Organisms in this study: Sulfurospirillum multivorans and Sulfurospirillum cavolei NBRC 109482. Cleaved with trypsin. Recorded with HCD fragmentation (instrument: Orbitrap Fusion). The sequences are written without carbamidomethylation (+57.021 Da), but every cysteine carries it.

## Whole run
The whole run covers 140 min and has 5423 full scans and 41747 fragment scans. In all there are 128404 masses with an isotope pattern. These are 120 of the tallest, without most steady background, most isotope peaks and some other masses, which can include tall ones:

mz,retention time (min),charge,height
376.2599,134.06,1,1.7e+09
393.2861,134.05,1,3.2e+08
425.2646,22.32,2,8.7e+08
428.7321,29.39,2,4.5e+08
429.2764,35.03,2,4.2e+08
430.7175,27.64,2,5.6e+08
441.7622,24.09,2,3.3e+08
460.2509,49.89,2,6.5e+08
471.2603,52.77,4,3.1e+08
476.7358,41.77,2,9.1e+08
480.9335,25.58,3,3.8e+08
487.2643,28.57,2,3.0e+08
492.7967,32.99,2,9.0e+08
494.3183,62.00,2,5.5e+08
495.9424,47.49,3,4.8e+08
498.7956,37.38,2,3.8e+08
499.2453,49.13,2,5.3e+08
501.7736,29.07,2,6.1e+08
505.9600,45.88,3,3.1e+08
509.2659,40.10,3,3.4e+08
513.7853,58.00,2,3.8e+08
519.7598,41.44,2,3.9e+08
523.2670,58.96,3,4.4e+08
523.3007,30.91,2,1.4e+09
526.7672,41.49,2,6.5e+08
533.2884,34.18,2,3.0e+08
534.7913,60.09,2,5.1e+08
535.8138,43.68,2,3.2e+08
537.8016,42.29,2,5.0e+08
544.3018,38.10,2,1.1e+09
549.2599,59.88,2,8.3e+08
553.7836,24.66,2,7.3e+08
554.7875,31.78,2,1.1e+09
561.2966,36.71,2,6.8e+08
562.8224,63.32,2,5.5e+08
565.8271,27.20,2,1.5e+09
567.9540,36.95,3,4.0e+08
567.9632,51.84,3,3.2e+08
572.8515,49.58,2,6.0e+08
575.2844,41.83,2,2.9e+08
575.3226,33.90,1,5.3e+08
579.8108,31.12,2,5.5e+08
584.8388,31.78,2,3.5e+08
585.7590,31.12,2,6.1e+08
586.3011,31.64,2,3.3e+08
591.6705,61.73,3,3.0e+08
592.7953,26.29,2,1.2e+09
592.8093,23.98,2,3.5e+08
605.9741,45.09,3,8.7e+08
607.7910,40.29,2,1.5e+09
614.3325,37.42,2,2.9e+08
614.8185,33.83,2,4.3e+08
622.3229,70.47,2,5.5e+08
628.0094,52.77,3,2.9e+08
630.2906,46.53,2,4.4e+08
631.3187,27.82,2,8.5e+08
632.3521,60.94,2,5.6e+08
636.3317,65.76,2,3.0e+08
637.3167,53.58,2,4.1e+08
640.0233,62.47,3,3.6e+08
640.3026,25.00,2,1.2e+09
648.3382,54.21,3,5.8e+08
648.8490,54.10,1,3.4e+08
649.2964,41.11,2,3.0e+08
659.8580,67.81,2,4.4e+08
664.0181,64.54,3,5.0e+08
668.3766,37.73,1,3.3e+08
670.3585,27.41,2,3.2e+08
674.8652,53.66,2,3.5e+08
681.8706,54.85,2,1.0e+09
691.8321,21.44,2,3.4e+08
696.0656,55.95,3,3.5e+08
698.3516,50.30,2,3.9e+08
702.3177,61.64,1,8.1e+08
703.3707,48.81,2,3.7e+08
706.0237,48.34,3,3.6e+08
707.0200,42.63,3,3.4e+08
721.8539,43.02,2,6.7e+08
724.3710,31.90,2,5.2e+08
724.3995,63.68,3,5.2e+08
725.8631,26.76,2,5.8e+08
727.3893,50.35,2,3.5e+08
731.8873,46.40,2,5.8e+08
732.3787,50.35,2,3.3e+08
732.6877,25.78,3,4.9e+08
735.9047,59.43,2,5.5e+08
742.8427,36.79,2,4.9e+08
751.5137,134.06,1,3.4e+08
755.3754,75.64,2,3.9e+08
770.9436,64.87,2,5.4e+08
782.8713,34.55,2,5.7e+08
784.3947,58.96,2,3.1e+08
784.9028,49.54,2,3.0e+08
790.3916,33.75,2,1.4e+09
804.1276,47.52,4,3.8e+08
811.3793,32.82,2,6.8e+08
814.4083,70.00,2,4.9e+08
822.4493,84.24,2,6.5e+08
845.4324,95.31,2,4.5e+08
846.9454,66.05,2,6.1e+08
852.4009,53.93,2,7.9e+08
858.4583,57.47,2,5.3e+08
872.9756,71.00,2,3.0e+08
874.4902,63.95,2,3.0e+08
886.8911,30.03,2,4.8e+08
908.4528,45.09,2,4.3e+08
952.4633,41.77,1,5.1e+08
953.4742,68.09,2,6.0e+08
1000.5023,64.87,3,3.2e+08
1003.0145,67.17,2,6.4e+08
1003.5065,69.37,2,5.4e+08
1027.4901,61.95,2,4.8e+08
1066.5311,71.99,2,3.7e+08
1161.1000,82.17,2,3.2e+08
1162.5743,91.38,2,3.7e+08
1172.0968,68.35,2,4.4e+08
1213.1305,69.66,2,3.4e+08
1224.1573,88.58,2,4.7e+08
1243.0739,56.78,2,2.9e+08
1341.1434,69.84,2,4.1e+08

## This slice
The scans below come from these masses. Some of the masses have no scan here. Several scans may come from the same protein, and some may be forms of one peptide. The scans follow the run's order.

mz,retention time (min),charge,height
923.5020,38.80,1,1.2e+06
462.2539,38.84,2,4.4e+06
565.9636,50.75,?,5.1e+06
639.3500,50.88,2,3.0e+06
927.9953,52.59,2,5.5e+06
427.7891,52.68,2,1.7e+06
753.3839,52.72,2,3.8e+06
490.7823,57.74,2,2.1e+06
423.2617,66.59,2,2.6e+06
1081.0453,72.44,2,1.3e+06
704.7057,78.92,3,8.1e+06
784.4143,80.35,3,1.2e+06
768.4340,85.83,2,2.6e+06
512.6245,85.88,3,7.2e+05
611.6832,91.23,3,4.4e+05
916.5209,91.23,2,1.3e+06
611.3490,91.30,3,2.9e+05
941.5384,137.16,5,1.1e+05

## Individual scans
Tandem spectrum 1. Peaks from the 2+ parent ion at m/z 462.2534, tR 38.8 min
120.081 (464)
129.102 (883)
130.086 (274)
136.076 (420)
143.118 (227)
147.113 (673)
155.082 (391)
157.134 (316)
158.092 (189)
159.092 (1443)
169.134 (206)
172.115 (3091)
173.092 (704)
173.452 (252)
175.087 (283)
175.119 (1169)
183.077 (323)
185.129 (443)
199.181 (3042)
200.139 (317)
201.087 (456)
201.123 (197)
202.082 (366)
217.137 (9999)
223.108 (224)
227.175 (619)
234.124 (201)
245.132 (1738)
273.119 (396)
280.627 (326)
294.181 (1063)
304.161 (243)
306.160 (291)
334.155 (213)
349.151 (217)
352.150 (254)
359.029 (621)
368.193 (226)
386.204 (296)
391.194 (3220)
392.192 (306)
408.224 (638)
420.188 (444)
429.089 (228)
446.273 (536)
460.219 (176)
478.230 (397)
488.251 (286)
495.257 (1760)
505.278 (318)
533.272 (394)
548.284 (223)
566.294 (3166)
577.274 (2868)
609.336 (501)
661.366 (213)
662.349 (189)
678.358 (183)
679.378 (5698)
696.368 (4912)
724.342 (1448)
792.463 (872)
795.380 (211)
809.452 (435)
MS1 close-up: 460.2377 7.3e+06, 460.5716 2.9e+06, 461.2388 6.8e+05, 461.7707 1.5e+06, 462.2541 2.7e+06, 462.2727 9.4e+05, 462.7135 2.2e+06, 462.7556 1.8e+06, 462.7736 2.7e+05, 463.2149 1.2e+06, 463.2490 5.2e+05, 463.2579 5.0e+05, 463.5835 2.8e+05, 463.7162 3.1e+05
Ions assigned: 147.11 -> y1 +K; 294.18 -> y2 +F; 408.22 -> y3 +N; 495.26 -> y4 +S; 566.29 -> y5 +A; 679.38 -> y6 +I; 792.46 -> y7 +I; 245.13 -> b2 +MI; 129.10 -> y1-H2O; 130.09 -> y1-NH3; 391.19 -> y3-NH3; 478.23 -> y4-NH3; 548.28 -> y5-H2O; 661.37 -> y6-H2O; 662.35 -> y6-NH3; 217.14 -> a2; 157.13 -> int IA-CO; 185.13 -> int IA; 199.18 -> int II-CO; 202.08 -> int SN; 227.18 -> int II; 273.12 -> int ASN; 349.15 -> int SNF; 386.20 -> int IASN; 420.19 -> int ASNF; 120.08 -> Imm-F
Putative peptide: MIIASNFK
How sure: 99%
From: Triosephosphate isomerase (tpiA, A0AA86AKE0)

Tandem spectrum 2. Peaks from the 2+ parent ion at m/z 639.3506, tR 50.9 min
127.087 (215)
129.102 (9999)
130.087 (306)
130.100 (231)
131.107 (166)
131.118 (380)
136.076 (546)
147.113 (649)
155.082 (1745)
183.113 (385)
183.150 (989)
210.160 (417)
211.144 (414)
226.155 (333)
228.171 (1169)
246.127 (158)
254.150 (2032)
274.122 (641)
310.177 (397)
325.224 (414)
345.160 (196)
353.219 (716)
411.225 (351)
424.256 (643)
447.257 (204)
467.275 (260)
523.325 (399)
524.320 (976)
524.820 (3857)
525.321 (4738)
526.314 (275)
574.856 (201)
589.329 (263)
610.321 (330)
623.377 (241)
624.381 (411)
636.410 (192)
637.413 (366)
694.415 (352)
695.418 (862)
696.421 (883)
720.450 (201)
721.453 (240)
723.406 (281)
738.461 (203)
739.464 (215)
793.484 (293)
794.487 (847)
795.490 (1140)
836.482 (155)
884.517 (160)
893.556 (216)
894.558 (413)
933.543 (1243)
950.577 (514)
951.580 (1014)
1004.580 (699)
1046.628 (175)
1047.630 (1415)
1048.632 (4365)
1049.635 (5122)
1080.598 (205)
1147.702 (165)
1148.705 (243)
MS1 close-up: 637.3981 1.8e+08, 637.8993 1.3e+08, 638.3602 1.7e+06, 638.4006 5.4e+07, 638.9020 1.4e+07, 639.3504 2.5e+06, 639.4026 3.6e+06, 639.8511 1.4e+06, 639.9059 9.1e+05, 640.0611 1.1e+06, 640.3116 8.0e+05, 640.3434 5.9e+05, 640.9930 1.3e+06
Ions assigned: 147.11 -> y1 +K; 447.26 -> y5; 610.32 -> y6 +Y; 723.41 -> y7 +L; 836.48 -> y8 +L; 933.54 -> y9 +P; 467.28 -> y9(2+); 1004.58 -> y10 +A; 274.12 -> b2 +LC; 345.16 -> b3 +A; 129.10 -> y1-H2O; 130.09 -> y1-NH3; 228.17 -> y2-H2O; 246.13 -> a2; 136.08 -> Imm-Y
Putative peptide: LCAPLLYGGSVK
How sure: 90%
From: Triosephosphate isomerase (tpiA, A0AA86AKE0)

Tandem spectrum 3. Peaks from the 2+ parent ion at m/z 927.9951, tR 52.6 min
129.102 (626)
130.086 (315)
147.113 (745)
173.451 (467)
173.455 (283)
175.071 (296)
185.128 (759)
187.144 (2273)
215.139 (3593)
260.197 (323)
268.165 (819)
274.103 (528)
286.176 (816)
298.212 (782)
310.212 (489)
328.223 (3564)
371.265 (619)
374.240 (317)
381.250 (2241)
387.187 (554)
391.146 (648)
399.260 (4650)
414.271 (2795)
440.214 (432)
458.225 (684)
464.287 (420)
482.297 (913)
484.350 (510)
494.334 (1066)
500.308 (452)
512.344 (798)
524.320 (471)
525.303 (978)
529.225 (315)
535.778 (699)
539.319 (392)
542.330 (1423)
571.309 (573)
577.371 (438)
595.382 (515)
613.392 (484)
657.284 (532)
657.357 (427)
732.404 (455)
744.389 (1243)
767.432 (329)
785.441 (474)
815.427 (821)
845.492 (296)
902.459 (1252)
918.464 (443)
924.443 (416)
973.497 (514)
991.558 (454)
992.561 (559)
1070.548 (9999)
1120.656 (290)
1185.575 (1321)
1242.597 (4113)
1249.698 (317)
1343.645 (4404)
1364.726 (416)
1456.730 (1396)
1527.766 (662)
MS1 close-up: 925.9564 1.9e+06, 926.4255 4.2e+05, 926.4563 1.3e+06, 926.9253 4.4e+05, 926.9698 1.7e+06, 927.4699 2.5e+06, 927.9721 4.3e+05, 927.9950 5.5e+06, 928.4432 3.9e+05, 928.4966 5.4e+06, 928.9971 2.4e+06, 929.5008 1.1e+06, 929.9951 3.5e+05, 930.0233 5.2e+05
Ions assigned: 147.11 -> y1 +K; 414.27 -> y4 +PAV; 542.33 -> y5 +Q; 657.36 -> y6 +D; 744.39 -> y7 +S; 815.43 -> y8 +A; 902.46 -> y9 +S; 973.50 -> y10 +A; 1070.55 -> y11 +P; 535.78 -> y11(2+); 1185.58 -> y12 +D; 1242.60 -> y13 +G; 1343.65 -> y14 +T; 1456.73 -> y15 +L; 1527.77 -> y16 +A; 215.14 -> b2 +TI; 328.22 -> b3 +L; 399.26 -> b4 +A; 512.34 -> b5 +L; 613.39 -> b6 +T; 785.44 -> b8 +GD; 129.10 -> y1-H2O; 130.09 -> y1-NH3; 525.30 -> y5-NH3; 310.21 -> b3-H2O; 381.25 -> b4-H2O; 494.33 -> b5-H2O; 595.38 -> b6-H2O; 767.43 -> b8-H2O; 187.14 -> a2; 371.27 -> a4; 484.35 -> a5; 185.13 -> int LA; 268.17 -> int PAV; 274.10 -> int TGD; 286.18 -> int ALT; 298.21 -> int ILA; 387.19 -> int LTGD; 529.23 -> int PASASD
Putative peptide: TILALTGDPASASDQPAVK
How sure: 99%
From: Methylenetetrahydrofolate reductase (metF, A0AA86DYM8)

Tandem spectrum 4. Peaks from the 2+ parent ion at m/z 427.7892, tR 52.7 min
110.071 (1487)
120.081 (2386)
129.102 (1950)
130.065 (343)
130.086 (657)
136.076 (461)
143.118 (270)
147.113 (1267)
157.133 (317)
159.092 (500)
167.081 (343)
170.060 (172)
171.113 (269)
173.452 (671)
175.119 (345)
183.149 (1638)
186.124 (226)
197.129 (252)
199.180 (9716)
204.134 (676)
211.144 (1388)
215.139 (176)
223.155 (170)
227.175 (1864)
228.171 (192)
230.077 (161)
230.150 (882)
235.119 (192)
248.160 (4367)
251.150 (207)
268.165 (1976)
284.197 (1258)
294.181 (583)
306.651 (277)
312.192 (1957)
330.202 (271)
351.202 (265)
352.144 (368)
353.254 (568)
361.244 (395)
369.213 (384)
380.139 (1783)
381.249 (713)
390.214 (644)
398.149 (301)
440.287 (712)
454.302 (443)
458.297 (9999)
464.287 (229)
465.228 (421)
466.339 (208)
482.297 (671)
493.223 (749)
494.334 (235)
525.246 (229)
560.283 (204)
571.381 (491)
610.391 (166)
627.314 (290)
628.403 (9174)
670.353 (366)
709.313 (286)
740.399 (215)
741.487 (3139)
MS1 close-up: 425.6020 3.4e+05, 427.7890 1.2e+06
Ions assigned: 147.11 -> y1 +K; 248.16 -> y2 +T; 361.24 -> y3 +I; 458.30 -> y4 +P; 571.38 -> y5 +L; 628.40 -> y6 +G; 741.49 -> y7 +L; 227.18 -> b2 +LL; 284.20 -> b3 +G; 494.33 -> b5 +LP; 129.10 -> y1-H2O; 130.09 -> y1-NH3; 230.15 -> y2-H2O; 440.29 -> y4-H2O; 610.39 -> y6-H2O; 199.18 -> a2; 466.34 -> a5; 143.12 -> int LG-CO; 171.11 -> int LG; 183.15 -> int LP-CO; 197.13 -> int IT-H2O; 211.14 -> int LP; 215.14 -> int IT; 268.17 -> int GLP; 294.18 -> int PIT-H2O; 312.19 -> int PIT; 381.25 -> int LGLP
Putative peptide: LLGLPITK
How sure: 99%
From: DNA polymerase III subunit epsilon family exonuclease (SMUL_2243, A0AA86APX2)

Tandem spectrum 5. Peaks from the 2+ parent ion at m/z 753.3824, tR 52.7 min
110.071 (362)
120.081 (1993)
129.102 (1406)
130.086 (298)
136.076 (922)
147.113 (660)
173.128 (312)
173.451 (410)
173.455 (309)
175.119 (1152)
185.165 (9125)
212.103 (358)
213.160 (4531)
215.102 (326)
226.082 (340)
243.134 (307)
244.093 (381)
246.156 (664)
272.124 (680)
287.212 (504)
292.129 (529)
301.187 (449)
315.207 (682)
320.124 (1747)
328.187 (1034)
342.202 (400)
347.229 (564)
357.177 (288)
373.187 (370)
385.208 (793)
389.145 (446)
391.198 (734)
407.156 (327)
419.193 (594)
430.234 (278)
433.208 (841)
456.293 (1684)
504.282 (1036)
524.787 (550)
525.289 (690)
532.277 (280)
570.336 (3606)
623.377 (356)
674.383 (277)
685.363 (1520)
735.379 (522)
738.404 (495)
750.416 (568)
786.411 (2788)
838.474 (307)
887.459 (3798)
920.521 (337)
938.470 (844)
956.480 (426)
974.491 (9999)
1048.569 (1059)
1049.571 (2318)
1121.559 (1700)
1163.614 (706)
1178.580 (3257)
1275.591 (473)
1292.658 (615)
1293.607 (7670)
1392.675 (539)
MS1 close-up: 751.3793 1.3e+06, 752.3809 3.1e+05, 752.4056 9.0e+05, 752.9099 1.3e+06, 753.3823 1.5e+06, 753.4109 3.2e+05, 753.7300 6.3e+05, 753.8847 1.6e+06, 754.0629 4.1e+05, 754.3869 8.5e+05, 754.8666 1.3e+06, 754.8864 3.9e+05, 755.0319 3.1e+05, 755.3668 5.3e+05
Ions assigned: 175.12 -> y1 +R; 246.16 -> y2 +A; 456.29 -> y4 +PL; 570.34 -> y5 +N; 685.36 -> y6 +D; 786.41 -> y7 +T; 887.46 -> y8 +T; 974.49 -> y9 +S; 1121.56 -> y10 +F; 1178.58 -> y11 +G; 1293.61 -> y12 +D; 1392.68 -> y13 +V; 213.16 -> b2 +IV; 328.19 -> b3 +D; 385.21 -> b4 +G; 532.28 -> b5 +F; 956.48 -> y9-H2O; 1275.59 -> y12-H2O; 185.17 -> a2; 504.28 -> a5; 212.10 -> int NP; 215.10 -> int VD; 272.12 -> int VDG; 292.13 -> int GFS; 320.12 -> int DGF; 407.16 -> int DGFS; 419.19 -> int VDGF; 120.08 -> Imm-F
Putative peptide: IVDGFSTTDNPLAR
How sure: 99%
From: Methylenetetrahydrofolate reductase (metF, A0AA86DYM8)

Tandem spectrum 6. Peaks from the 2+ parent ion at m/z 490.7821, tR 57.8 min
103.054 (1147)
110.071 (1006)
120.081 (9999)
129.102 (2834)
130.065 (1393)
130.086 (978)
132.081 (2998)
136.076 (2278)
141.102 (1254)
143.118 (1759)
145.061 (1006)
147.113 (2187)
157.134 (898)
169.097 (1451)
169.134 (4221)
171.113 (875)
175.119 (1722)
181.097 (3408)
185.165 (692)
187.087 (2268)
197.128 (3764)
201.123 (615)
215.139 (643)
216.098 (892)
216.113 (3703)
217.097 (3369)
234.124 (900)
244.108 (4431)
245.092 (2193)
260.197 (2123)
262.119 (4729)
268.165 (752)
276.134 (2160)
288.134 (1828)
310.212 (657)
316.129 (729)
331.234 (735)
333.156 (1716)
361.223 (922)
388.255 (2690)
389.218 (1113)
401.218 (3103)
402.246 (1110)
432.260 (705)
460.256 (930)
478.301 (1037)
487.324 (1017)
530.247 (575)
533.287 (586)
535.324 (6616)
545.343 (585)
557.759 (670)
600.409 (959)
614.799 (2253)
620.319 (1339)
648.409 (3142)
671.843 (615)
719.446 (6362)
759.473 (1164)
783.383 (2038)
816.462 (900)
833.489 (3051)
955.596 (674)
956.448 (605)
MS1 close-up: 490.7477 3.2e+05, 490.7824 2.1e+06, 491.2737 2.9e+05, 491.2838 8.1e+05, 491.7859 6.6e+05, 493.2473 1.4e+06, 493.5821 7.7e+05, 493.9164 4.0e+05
Ions assigned: 147.11 -> y1 +K; 260.20 -> y2 +L; 331.23 -> y3 +A; 388.26 -> y4 +G; 535.32 -> y5 +F; 268.17 -> y5(2+); 648.41 -> y6 +L; 719.45 -> y7 +A; 833.49 -> y8 +N; 262.12 -> b2 +FN; 333.16 -> b3 +A; 129.10 -> y1-H2O; 130.09 -> y1-NH3; 816.46 -> y8-NH3; 244.11 -> b2-H2O; 245.09 -> b2-NH3; 316.13 -> b3-NH3; 234.12 -> a2; 276.13 -> int FGA; 389.22 -> int ALFG; 120.08 -> Imm-F
Putative peptide: FNALFGALK
How sure: 99%
From: Methylenetetrahydrofolate reductase (metF, A0AA86DYM8)
Probable second peptide in the scan: SGALLAPVTLLEKR, charge 3, m/z 489.97; its peaks: 145.06 -> b2; 175.12 -> y1; 216.10 -> b3; 545.34 -> y4; 759.47 -> y6; 955.60 -> y8

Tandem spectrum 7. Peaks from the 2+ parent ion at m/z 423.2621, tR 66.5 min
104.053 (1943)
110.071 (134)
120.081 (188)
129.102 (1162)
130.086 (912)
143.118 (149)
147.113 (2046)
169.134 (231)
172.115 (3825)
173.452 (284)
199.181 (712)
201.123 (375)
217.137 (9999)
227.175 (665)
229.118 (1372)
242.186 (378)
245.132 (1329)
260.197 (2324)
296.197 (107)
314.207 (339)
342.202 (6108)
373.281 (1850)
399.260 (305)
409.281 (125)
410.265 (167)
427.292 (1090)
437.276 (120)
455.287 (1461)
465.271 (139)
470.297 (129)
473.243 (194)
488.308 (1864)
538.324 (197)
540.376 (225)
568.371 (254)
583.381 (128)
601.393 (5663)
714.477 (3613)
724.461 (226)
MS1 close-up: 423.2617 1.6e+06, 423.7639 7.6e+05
Ions assigned: 147.11 -> y1 +K; 260.20 -> y2 +L; 373.28 -> y3 +L; 488.31 -> y4 +D; 601.39 -> y5 +L; 714.48 -> y6 +L; 245.13 -> b2 +ML; 473.24 -> b4 +LD; 129.10 -> y1-H2O; 130.09 -> y1-NH3; 242.19 -> y2-H2O; 470.30 -> y4-H2O; 583.38 -> y5-H2O; 217.14 -> a2; 199.18 -> int LL-CO; 201.12 -> int LD-CO; 227.18 -> int LL; 229.12 -> int LD; 342.20 -> int LLD; 455.29 -> int LLDL; 104.05 -> Imm-M
Putative peptide: MLLDLLK
How sure: 99%
From: Methylenetetrahydrofolate reductase (metF, A0AA86DYM8)

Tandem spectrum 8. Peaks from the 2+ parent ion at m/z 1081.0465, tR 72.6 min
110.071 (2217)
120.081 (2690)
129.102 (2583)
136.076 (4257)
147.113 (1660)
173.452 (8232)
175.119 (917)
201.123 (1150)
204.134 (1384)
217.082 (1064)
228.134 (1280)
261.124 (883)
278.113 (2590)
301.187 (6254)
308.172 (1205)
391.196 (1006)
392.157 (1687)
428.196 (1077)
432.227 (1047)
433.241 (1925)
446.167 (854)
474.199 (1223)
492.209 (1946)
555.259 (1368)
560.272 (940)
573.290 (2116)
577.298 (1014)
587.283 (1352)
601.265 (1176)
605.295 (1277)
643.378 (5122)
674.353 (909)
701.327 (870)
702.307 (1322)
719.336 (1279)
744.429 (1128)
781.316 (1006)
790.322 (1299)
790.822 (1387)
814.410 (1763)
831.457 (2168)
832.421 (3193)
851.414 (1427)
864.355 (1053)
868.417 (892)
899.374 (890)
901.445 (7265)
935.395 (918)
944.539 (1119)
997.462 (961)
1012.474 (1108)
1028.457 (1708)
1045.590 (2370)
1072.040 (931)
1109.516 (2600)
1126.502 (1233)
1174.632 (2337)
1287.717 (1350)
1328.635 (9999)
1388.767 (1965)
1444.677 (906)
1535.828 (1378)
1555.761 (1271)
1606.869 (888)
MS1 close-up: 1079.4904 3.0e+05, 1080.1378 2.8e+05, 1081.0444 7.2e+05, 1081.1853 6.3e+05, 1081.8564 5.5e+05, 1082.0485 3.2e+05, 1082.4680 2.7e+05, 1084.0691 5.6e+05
Ions assigned: 147.11 -> y1 +K; 204.13 -> y2 +G; 433.24 -> y4 +TQ; 643.38 -> y6 +PI; 744.43 -> y7 +T; 831.46 -> y8 +S; 944.54 -> y9 +L; 1045.59 -> y10 +T; 1174.63 -> y11 +E; 1287.72 -> y12 +L; 1388.77 -> y13 +T; 1535.83 -> y14 +F; 1606.87 -> y15 +A; 278.11 -> b2 +YN; 392.16 -> b3 +N; 129.10 -> y1-H2O; 1072.04 -> parent-H2O(2+); 120.08 -> Imm-F; 136.08 -> Imm-Y
Putative peptide: YNNYAFTLETLSTPITQGK
How sure: 99%
From: DNA polymerase III subunit epsilon family exonuclease (SMUL_2243, A0AA86APX2)

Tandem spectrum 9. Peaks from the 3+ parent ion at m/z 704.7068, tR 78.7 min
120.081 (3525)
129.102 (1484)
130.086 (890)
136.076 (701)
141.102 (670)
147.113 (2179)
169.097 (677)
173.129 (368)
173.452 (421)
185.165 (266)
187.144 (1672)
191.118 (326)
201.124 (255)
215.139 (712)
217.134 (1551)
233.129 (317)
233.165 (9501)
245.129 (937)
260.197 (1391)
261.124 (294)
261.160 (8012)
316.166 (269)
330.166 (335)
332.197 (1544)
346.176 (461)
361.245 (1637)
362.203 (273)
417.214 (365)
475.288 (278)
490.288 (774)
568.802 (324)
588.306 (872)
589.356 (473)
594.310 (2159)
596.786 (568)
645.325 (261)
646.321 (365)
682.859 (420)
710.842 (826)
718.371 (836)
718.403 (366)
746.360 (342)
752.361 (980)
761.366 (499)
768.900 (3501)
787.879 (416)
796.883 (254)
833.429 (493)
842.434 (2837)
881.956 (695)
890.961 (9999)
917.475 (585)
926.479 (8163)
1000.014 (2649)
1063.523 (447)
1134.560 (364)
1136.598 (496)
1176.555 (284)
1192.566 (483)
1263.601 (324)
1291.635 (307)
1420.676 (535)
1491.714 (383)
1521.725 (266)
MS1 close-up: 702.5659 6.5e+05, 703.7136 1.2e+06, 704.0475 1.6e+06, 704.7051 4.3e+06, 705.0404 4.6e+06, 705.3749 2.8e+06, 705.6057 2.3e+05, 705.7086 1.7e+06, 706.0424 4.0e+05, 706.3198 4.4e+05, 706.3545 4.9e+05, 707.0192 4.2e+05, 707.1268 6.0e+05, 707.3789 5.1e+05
Ions assigned: 147.11 -> y1 +K; 260.20 -> y2 +L; 361.25 -> y3 +T; 490.29 -> y4 +E; 589.36 -> y5 +V; 718.40 -> y6 +E; 833.43 -> y7 +D; 417.21 -> y7(2+); 1136.60 -> y9 +RF; 568.80 -> y9(2+); 682.86 -> y11(2+) +LD; 718.37 -> y12(2+) +A; 768.90 -> y13(2+) +T; 842.43 -> y14(2+) +F; 890.96 -> y15(2+) +P; 594.31 -> y15(3+); 926.48 -> y16(2+) +A; 1000.01 -> y17(2+) +F; 261.16 -> b2 +IF; 332.20 -> b3 +A; 129.10 -> y1-H2O; 130.09 -> y1-NH3; 881.96 -> y15-H2O(2+); 917.48 -> y16-H2O(2+); 233.17 -> a2; 141.10 -> int AP-CO; 169.10 -> int AP; 187.14 -> int TL-CO; 215.14 -> int TL; 217.13 -> int PF-CO; 245.13 -> int PF; 316.17 -> int FAP; 330.17 -> int VET; 346.18 -> int PFT; 645.33 -> int PFTALD; 120.08 -> Imm-F
Putative peptide: IFAPFTALDRFDEVETLK
How sure: 99%
From: Triosephosphate isomerase (tpiA, A0AA86AKE0)

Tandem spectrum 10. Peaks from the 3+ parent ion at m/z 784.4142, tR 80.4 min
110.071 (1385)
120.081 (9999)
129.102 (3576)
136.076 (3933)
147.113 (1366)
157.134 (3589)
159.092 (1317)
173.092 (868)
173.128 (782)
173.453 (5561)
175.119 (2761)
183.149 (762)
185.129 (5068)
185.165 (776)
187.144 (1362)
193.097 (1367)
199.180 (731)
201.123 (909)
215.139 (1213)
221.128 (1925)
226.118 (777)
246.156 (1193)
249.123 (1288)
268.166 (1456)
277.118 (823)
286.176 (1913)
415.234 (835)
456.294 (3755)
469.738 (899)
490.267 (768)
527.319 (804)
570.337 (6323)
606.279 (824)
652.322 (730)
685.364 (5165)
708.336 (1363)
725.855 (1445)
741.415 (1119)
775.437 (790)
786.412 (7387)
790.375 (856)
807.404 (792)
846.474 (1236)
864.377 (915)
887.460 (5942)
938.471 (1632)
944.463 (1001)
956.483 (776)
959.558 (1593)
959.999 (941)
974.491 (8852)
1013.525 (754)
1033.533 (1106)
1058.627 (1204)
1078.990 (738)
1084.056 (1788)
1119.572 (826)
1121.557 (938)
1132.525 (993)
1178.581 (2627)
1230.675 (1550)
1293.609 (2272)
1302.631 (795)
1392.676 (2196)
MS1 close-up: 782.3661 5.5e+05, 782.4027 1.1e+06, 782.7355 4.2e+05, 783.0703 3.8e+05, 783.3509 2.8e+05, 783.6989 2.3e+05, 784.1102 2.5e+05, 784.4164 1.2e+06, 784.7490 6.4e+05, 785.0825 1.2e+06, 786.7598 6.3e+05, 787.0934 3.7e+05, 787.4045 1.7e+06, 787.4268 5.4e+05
Against scan 5, the neutral mass is about 845.47 Da heavier. Recurring here: scan 5's y6, y7, y8, y9, y10, y11, y12 and y13. Moved by the same mass: scan 5's b2 to 1058.63 (b10 here), b4 to 1230.68 (b12 here).
Ions assigned: 175.12 -> y1 +R; 246.16 -> y2 +A; 456.29 -> y4 +PL; 570.34 -> y5 +N; 685.36 -> y6 +D; 786.41 -> y7 +T; 887.46 -> y8 +T; 974.49 -> y9 +S; 1121.56 -> y10 +F; 1178.58 -> y11 +G; 1293.61 -> y12 +D; 1392.68 -> y13 +V; 960.00 -> y18(2+); 1033.53 -> y19(2+) +F; 1084.06 -> y20(2+) +T; 1119.57 -> y21(2+) +A; 185.13 -> b2 +IA; 286.18 -> b3 +T; 490.27 -> b5 +FG; 846.47 -> b8 +LDK; 959.56 -> b9 +I; 1058.63 -> b10 +V; 1230.68 -> b12 +DG; 956.48 -> y9-H2O; 268.17 -> b3-H2O; 415.23 -> b4-H2O; 157.13 -> a2; 173.09 -> int AT; 221.13 -> int TF-CO; 249.12 -> int TF; 120.08 -> Imm-F
Putative peptide: IATFGLDKIVDGFSTTDNPLAR
How sure: 99%
From: Methylenetetrahydrofolate reductase (metF, A0AA86DYM8)

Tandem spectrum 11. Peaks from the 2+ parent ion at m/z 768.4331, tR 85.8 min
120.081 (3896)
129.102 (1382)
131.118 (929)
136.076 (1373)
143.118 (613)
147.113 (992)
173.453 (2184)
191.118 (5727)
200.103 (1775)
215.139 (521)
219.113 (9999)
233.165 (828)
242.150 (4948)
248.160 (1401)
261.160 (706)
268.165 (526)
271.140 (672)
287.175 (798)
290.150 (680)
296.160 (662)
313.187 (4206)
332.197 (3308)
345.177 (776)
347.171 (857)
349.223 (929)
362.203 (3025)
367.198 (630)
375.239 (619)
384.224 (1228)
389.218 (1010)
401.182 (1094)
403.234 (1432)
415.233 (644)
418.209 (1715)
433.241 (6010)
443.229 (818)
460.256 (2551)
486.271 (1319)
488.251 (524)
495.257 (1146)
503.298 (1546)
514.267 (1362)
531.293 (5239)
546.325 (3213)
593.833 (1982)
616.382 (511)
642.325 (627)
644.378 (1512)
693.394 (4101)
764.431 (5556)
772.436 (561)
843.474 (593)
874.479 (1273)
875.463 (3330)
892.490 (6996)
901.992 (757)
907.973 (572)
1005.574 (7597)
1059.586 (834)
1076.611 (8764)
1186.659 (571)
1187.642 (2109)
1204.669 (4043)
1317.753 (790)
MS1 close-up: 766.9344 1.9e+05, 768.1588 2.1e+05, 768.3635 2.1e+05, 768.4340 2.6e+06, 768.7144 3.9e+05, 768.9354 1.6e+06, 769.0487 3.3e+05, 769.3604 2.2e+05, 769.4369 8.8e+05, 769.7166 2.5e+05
Ions assigned: 147.11 -> y1 +K; 248.16 -> y2 +T; 362.20 -> y3 +N; 433.24 -> y4 +A; 546.33 -> y5 +I; 693.39 -> y6 +F; 764.43 -> y7 +A; 892.49 -> y8 +Q; 1005.57 -> y9 +I; 1076.61 -> y10 +A; 1204.67 -> y11 +Q; 1317.75 -> y12 +I; 219.11 -> b2 +AF; 332.20 -> b3 +I; 460.26 -> b4 +Q; 531.29 -> b5 +A; 644.38 -> b6 +I; 772.44 -> b7 +Q; 843.47 -> b8 +A; 129.10 -> y1-H2O; 345.18 -> y3-NH3; 415.23 -> y4-H2O; 874.48 -> y8-H2O; 875.46 -> y8-NH3; 1059.59 -> y10-NH3; 1186.66 -> y11-H2O; 1187.64 -> y11-NH3; 593.83 -> y11-H2O(2+); 443.23 -> b4-NH3; 514.27 -> b5-NH3; 191.12 -> a2; 503.30 -> a5; 616.38 -> a6; 200.10 -> int QA; 233.17 -> int FI-CO; 242.15 -> int IQ; 261.16 -> int FI; 313.19 -> int IQA; 347.17 -> int QAF; 384.22 -> int AIQA; 389.22 -> int FIQ; 403.23 -> int AFIA; 120.08 -> Imm-F
Putative peptide: AFIQAIQAFIANTK
How sure: 99%
From: Triosephosphate isomerase (tpiA, A0AA86AKE0)

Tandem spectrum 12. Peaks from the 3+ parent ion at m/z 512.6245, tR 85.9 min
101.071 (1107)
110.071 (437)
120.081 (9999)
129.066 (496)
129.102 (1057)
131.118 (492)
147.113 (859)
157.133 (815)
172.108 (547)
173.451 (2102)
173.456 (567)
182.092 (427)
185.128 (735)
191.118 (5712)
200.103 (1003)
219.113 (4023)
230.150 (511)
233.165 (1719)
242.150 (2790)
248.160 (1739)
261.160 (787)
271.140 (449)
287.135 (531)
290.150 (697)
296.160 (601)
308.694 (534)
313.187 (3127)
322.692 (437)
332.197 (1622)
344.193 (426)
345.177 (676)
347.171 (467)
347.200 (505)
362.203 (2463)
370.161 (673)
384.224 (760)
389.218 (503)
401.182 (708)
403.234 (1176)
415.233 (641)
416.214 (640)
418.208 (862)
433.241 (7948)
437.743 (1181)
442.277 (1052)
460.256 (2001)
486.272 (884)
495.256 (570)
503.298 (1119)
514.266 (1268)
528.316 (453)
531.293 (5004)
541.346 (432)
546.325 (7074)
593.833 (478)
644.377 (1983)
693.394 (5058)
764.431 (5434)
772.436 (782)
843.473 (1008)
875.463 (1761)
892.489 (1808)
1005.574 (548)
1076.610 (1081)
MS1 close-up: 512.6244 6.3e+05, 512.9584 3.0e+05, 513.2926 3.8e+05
Same neutral mass as scan 11, in a different charge state and at about the same time. The peaks in common include that scan's y3, y4, y5, y6, y7, y8, y9 and y10.
Ions assigned: 147.11 -> y1 +K; 248.16 -> y2 +T; 362.20 -> y3 +N; 433.24 -> y4 +A; 546.33 -> y5 +I; 693.39 -> y6 +F; 347.20 -> y6(2+); 764.43 -> y7 +A; 892.49 -> y8 +Q; 1005.57 -> y9 +I; 1076.61 -> y10 +A; 219.11 -> b2 +AF; 332.20 -> b3 +I; 460.26 -> b4 +Q; 531.29 -> b5 +A; 644.38 -> b6 +I; 772.44 -> b7 +Q; 843.47 -> b8 +A; 129.10 -> y1-H2O; 230.15 -> y2-H2O; 344.19 -> y3-H2O; 345.18 -> y3-NH3; 415.23 -> y4-H2O; 416.21 -> y4-NH3; 528.32 -> y5-H2O; 875.46 -> y8-NH3; 437.74 -> y8-H2O(2+); 593.83 -> y11-H2O(2+); 514.27 -> b5-NH3; 191.12 -> a2; 503.30 -> a5; 157.13 -> int AI-CO; 172.11 -> int QA-CO; 185.13 -> int AI; 200.10 -> int QA; 233.17 -> int FI-CO; 242.15 -> int IQ; 261.16 -> int FI; 287.14 -> int ANT; 313.19 -> int IQA; 347.17 -> int QAF; 384.22 -> int AIQA; 389.22 -> int FIQ; 403.23 -> int AFIA; 101.07 -> Imm-Q; 120.08 -> Imm-F
Putative peptide: AFIQAIQAFIANTK
How sure: 99%
From: Triosephosphate isomerase (tpiA, A0AA86AKE0)

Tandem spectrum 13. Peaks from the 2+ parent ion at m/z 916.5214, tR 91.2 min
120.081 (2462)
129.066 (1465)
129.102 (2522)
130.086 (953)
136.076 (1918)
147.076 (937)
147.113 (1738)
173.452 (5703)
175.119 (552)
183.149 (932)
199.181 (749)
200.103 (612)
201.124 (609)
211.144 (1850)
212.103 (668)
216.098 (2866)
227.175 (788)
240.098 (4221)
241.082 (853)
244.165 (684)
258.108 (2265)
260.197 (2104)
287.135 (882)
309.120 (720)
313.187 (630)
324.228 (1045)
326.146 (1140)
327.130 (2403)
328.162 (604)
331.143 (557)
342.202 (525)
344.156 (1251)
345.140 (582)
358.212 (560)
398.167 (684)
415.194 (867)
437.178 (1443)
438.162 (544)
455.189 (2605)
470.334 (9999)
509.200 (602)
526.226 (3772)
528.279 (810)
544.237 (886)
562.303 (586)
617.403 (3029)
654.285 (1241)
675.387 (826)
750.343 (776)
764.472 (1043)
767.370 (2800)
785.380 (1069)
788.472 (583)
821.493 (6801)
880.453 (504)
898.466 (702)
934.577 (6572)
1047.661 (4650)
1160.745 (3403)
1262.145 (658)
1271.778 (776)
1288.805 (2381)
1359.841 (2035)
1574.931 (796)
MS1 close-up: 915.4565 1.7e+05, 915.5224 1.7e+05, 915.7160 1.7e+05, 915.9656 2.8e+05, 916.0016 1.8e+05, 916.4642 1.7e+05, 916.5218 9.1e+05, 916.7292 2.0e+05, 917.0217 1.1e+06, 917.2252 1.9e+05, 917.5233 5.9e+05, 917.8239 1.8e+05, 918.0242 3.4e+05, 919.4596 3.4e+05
Ions assigned: 147.11 -> y1 +K; 260.20 -> y2 +I; 470.33 -> y4 +PI; 617.40 -> y5 +F; 764.47 -> y6 +F; 821.49 -> y7 +G; 934.58 -> y8 +L; 1047.66 -> y9 +I; 1160.75 -> y10 +L; 1288.81 -> y11 +Q; 1359.84 -> y12 +A; 1574.93 -> y14 +SQ; 258.11 -> b2 +EQ; 345.14 -> b3 +S; 544.24 -> b5 +QA; 785.38 -> b7 +QL; 898.47 -> b8 +I; 129.10 -> y1-H2O; 130.09 -> y1-NH3; 1271.78 -> y11-NH3; 240.10 -> b2-H2O; 241.08 -> b2-NH3; 327.13 -> b3-H2O; 455.19 -> b4-H2O; 526.23 -> b5-H2O; 654.29 -> b6-H2O; 767.37 -> b7-H2O; 880.45 -> b8-H2O; 183.15 -> int PI-CO; 199.18 -> int LI-CO; 200.10 -> int QA; 211.14 -> int PI; 216.10 -> int QS; 227.18 -> int LI; 287.14 -> int SQA; 313.19 -> int AQL; 324.23 -> int PII; 326.15 -> int QSQ-H2O; 328.16 -> int QAQ; 344.16 -> int QSQ; 358.21 -> int FPI; 415.19 -> int QSQA; 120.08 -> Imm-F
Putative peptide: EQSQAQLILGFFPIIK
How sure: 99%
From: Methylenetetrahydrofolate reductase (metF, A0AA86DYM8)

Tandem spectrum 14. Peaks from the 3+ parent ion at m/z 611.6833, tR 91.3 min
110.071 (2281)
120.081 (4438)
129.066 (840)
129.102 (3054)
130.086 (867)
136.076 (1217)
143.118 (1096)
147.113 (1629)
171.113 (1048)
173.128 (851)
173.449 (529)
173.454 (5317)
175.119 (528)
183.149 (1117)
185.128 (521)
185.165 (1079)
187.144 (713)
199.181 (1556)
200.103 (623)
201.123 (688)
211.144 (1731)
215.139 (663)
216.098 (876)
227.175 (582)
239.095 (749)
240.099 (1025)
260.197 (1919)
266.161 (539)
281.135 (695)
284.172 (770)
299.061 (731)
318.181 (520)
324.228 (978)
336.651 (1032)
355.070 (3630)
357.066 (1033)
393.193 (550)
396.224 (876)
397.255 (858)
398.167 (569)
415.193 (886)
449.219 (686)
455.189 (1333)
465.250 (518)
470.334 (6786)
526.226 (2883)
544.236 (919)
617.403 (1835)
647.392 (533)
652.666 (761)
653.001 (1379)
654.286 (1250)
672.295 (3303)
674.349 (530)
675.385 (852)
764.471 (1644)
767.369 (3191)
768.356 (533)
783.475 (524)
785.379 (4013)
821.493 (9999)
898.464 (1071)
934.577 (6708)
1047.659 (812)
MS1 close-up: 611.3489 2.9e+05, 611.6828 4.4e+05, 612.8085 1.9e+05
Ions assigned: 147.11 -> y1 +K; 260.20 -> y2 +I; 187.14 -> y3(2+) +I; 470.33 -> y4 +P; 617.40 -> y5 +F; 764.47 -> y6 +F; 821.49 -> y7 +G; 934.58 -> y8 +L; 1047.66 -> y9 +I; 544.24 -> b5; 672.30 -> b6 +Q; 785.38 -> b7 +L; 898.46 -> b8 +I; 129.10 -> y1-H2O; 130.09 -> y1-NH3; 240.10 -> b2-H2O; 455.19 -> b4-H2O; 526.23 -> b5-H2O; 654.29 -> b6-H2O; 767.37 -> b7-H2O; 768.36 -> b7-NH3; 143.12 -> int LG-CO; 171.11 -> int LG; 183.15 -> int PI-CO; 199.18 -> int LI-CO; 200.10 -> int QA; 211.14 -> int PI; 216.10 -> int QS; 227.18 -> int LI; 318.18 -> int LGF; 324.23 -> int PII; 415.19 -> int QSQA; 449.22 -> int GFFP; 465.25 -> int LGFF; 120.08 -> Imm-F
Putative peptide: EQSQAQLILGFFPIIK via the M+1 peak
How sure: 99%
From: Methylenetetrahydrofolate reductase (metF, A0AA86DYM8)

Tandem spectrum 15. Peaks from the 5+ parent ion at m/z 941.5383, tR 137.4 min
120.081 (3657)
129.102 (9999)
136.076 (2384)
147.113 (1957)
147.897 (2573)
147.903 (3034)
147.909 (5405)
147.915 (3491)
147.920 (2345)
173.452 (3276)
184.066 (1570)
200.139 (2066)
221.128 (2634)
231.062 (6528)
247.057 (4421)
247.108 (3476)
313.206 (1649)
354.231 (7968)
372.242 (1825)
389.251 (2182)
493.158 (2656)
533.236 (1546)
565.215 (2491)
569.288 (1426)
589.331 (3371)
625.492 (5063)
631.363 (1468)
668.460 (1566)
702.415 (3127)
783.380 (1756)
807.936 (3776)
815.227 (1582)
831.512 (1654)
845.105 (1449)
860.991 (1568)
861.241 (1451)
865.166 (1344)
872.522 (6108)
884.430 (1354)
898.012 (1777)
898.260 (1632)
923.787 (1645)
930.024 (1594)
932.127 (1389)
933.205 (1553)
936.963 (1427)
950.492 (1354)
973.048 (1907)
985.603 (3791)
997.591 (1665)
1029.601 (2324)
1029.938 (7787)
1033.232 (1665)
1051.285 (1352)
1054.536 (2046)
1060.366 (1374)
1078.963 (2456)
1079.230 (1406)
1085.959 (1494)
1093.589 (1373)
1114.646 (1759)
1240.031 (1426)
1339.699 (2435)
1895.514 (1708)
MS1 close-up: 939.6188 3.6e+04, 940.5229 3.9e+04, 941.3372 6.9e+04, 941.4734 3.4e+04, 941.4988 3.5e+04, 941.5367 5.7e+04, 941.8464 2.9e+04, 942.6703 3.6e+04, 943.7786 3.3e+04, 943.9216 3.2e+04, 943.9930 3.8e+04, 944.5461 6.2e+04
Ions assigned: no ion series assigned
Putative peptide: no peptide assigned

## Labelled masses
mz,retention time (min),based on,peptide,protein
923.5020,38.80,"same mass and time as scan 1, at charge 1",MIIASNFK,tpiA
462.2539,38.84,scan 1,MIIASNFK,tpiA
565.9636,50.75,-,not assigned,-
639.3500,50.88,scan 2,LCAPLLYGGSVK,tpiA
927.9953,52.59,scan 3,TILALTGDPASASDQPAVK,metF
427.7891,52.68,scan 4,LLGLPITK,DNA polymerase III subunit epsilon family exonuclease (A0AA86APX2)
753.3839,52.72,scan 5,IVDGFSTTDNPLAR,metF
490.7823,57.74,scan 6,FNALFGALK,metF
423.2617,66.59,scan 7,MLLDLLK,metF
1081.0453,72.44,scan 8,YNNYAFTLETLSTPITQGK,DNA polymerase III subunit epsilon family exonuclease (A0AA86APX2)
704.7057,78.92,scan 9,IFAPFTALDRFDEVETLK,tpiA
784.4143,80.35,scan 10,IATFGLDKIVDGFSTTDNPLAR,metF
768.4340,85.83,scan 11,AFIQAIQAFIANTK,tpiA
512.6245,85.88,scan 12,AFIQAIQAFIANTK,tpiA
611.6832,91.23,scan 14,EQSQAQLILGFFPIIK via the M+1 peak,metF
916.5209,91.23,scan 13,EQSQAQLILGFFPIIK,metF
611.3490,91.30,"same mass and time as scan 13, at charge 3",EQSQAQLILGFFPIIK,metF
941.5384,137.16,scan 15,not assigned,-

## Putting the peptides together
- Scans 1, 2, 9, 11 and 12: 4 peptides of Triosephosphate isomerase (tpiA, A0AA86AKE0). These scans cover residues 1-8, 18-31, 38-55 and 186-197 of its 237 residues.
- Scans 3, 5, 6, 7, 10, 13 and 14: 6 peptides of Methylenetetrahydrofolate reductase (metF, A0AA86DYM8). These scans cover residues 34-55, 58-66, 103-121, 200-206 and 215-230 of its 304 residues.
- Scans 4 and 8: 2 peptides of DNA polymerase III subunit epsilon family exonuclease (SMUL_2243, A0AA86APX2). These scans cover residues 44-70 of its 267 residues.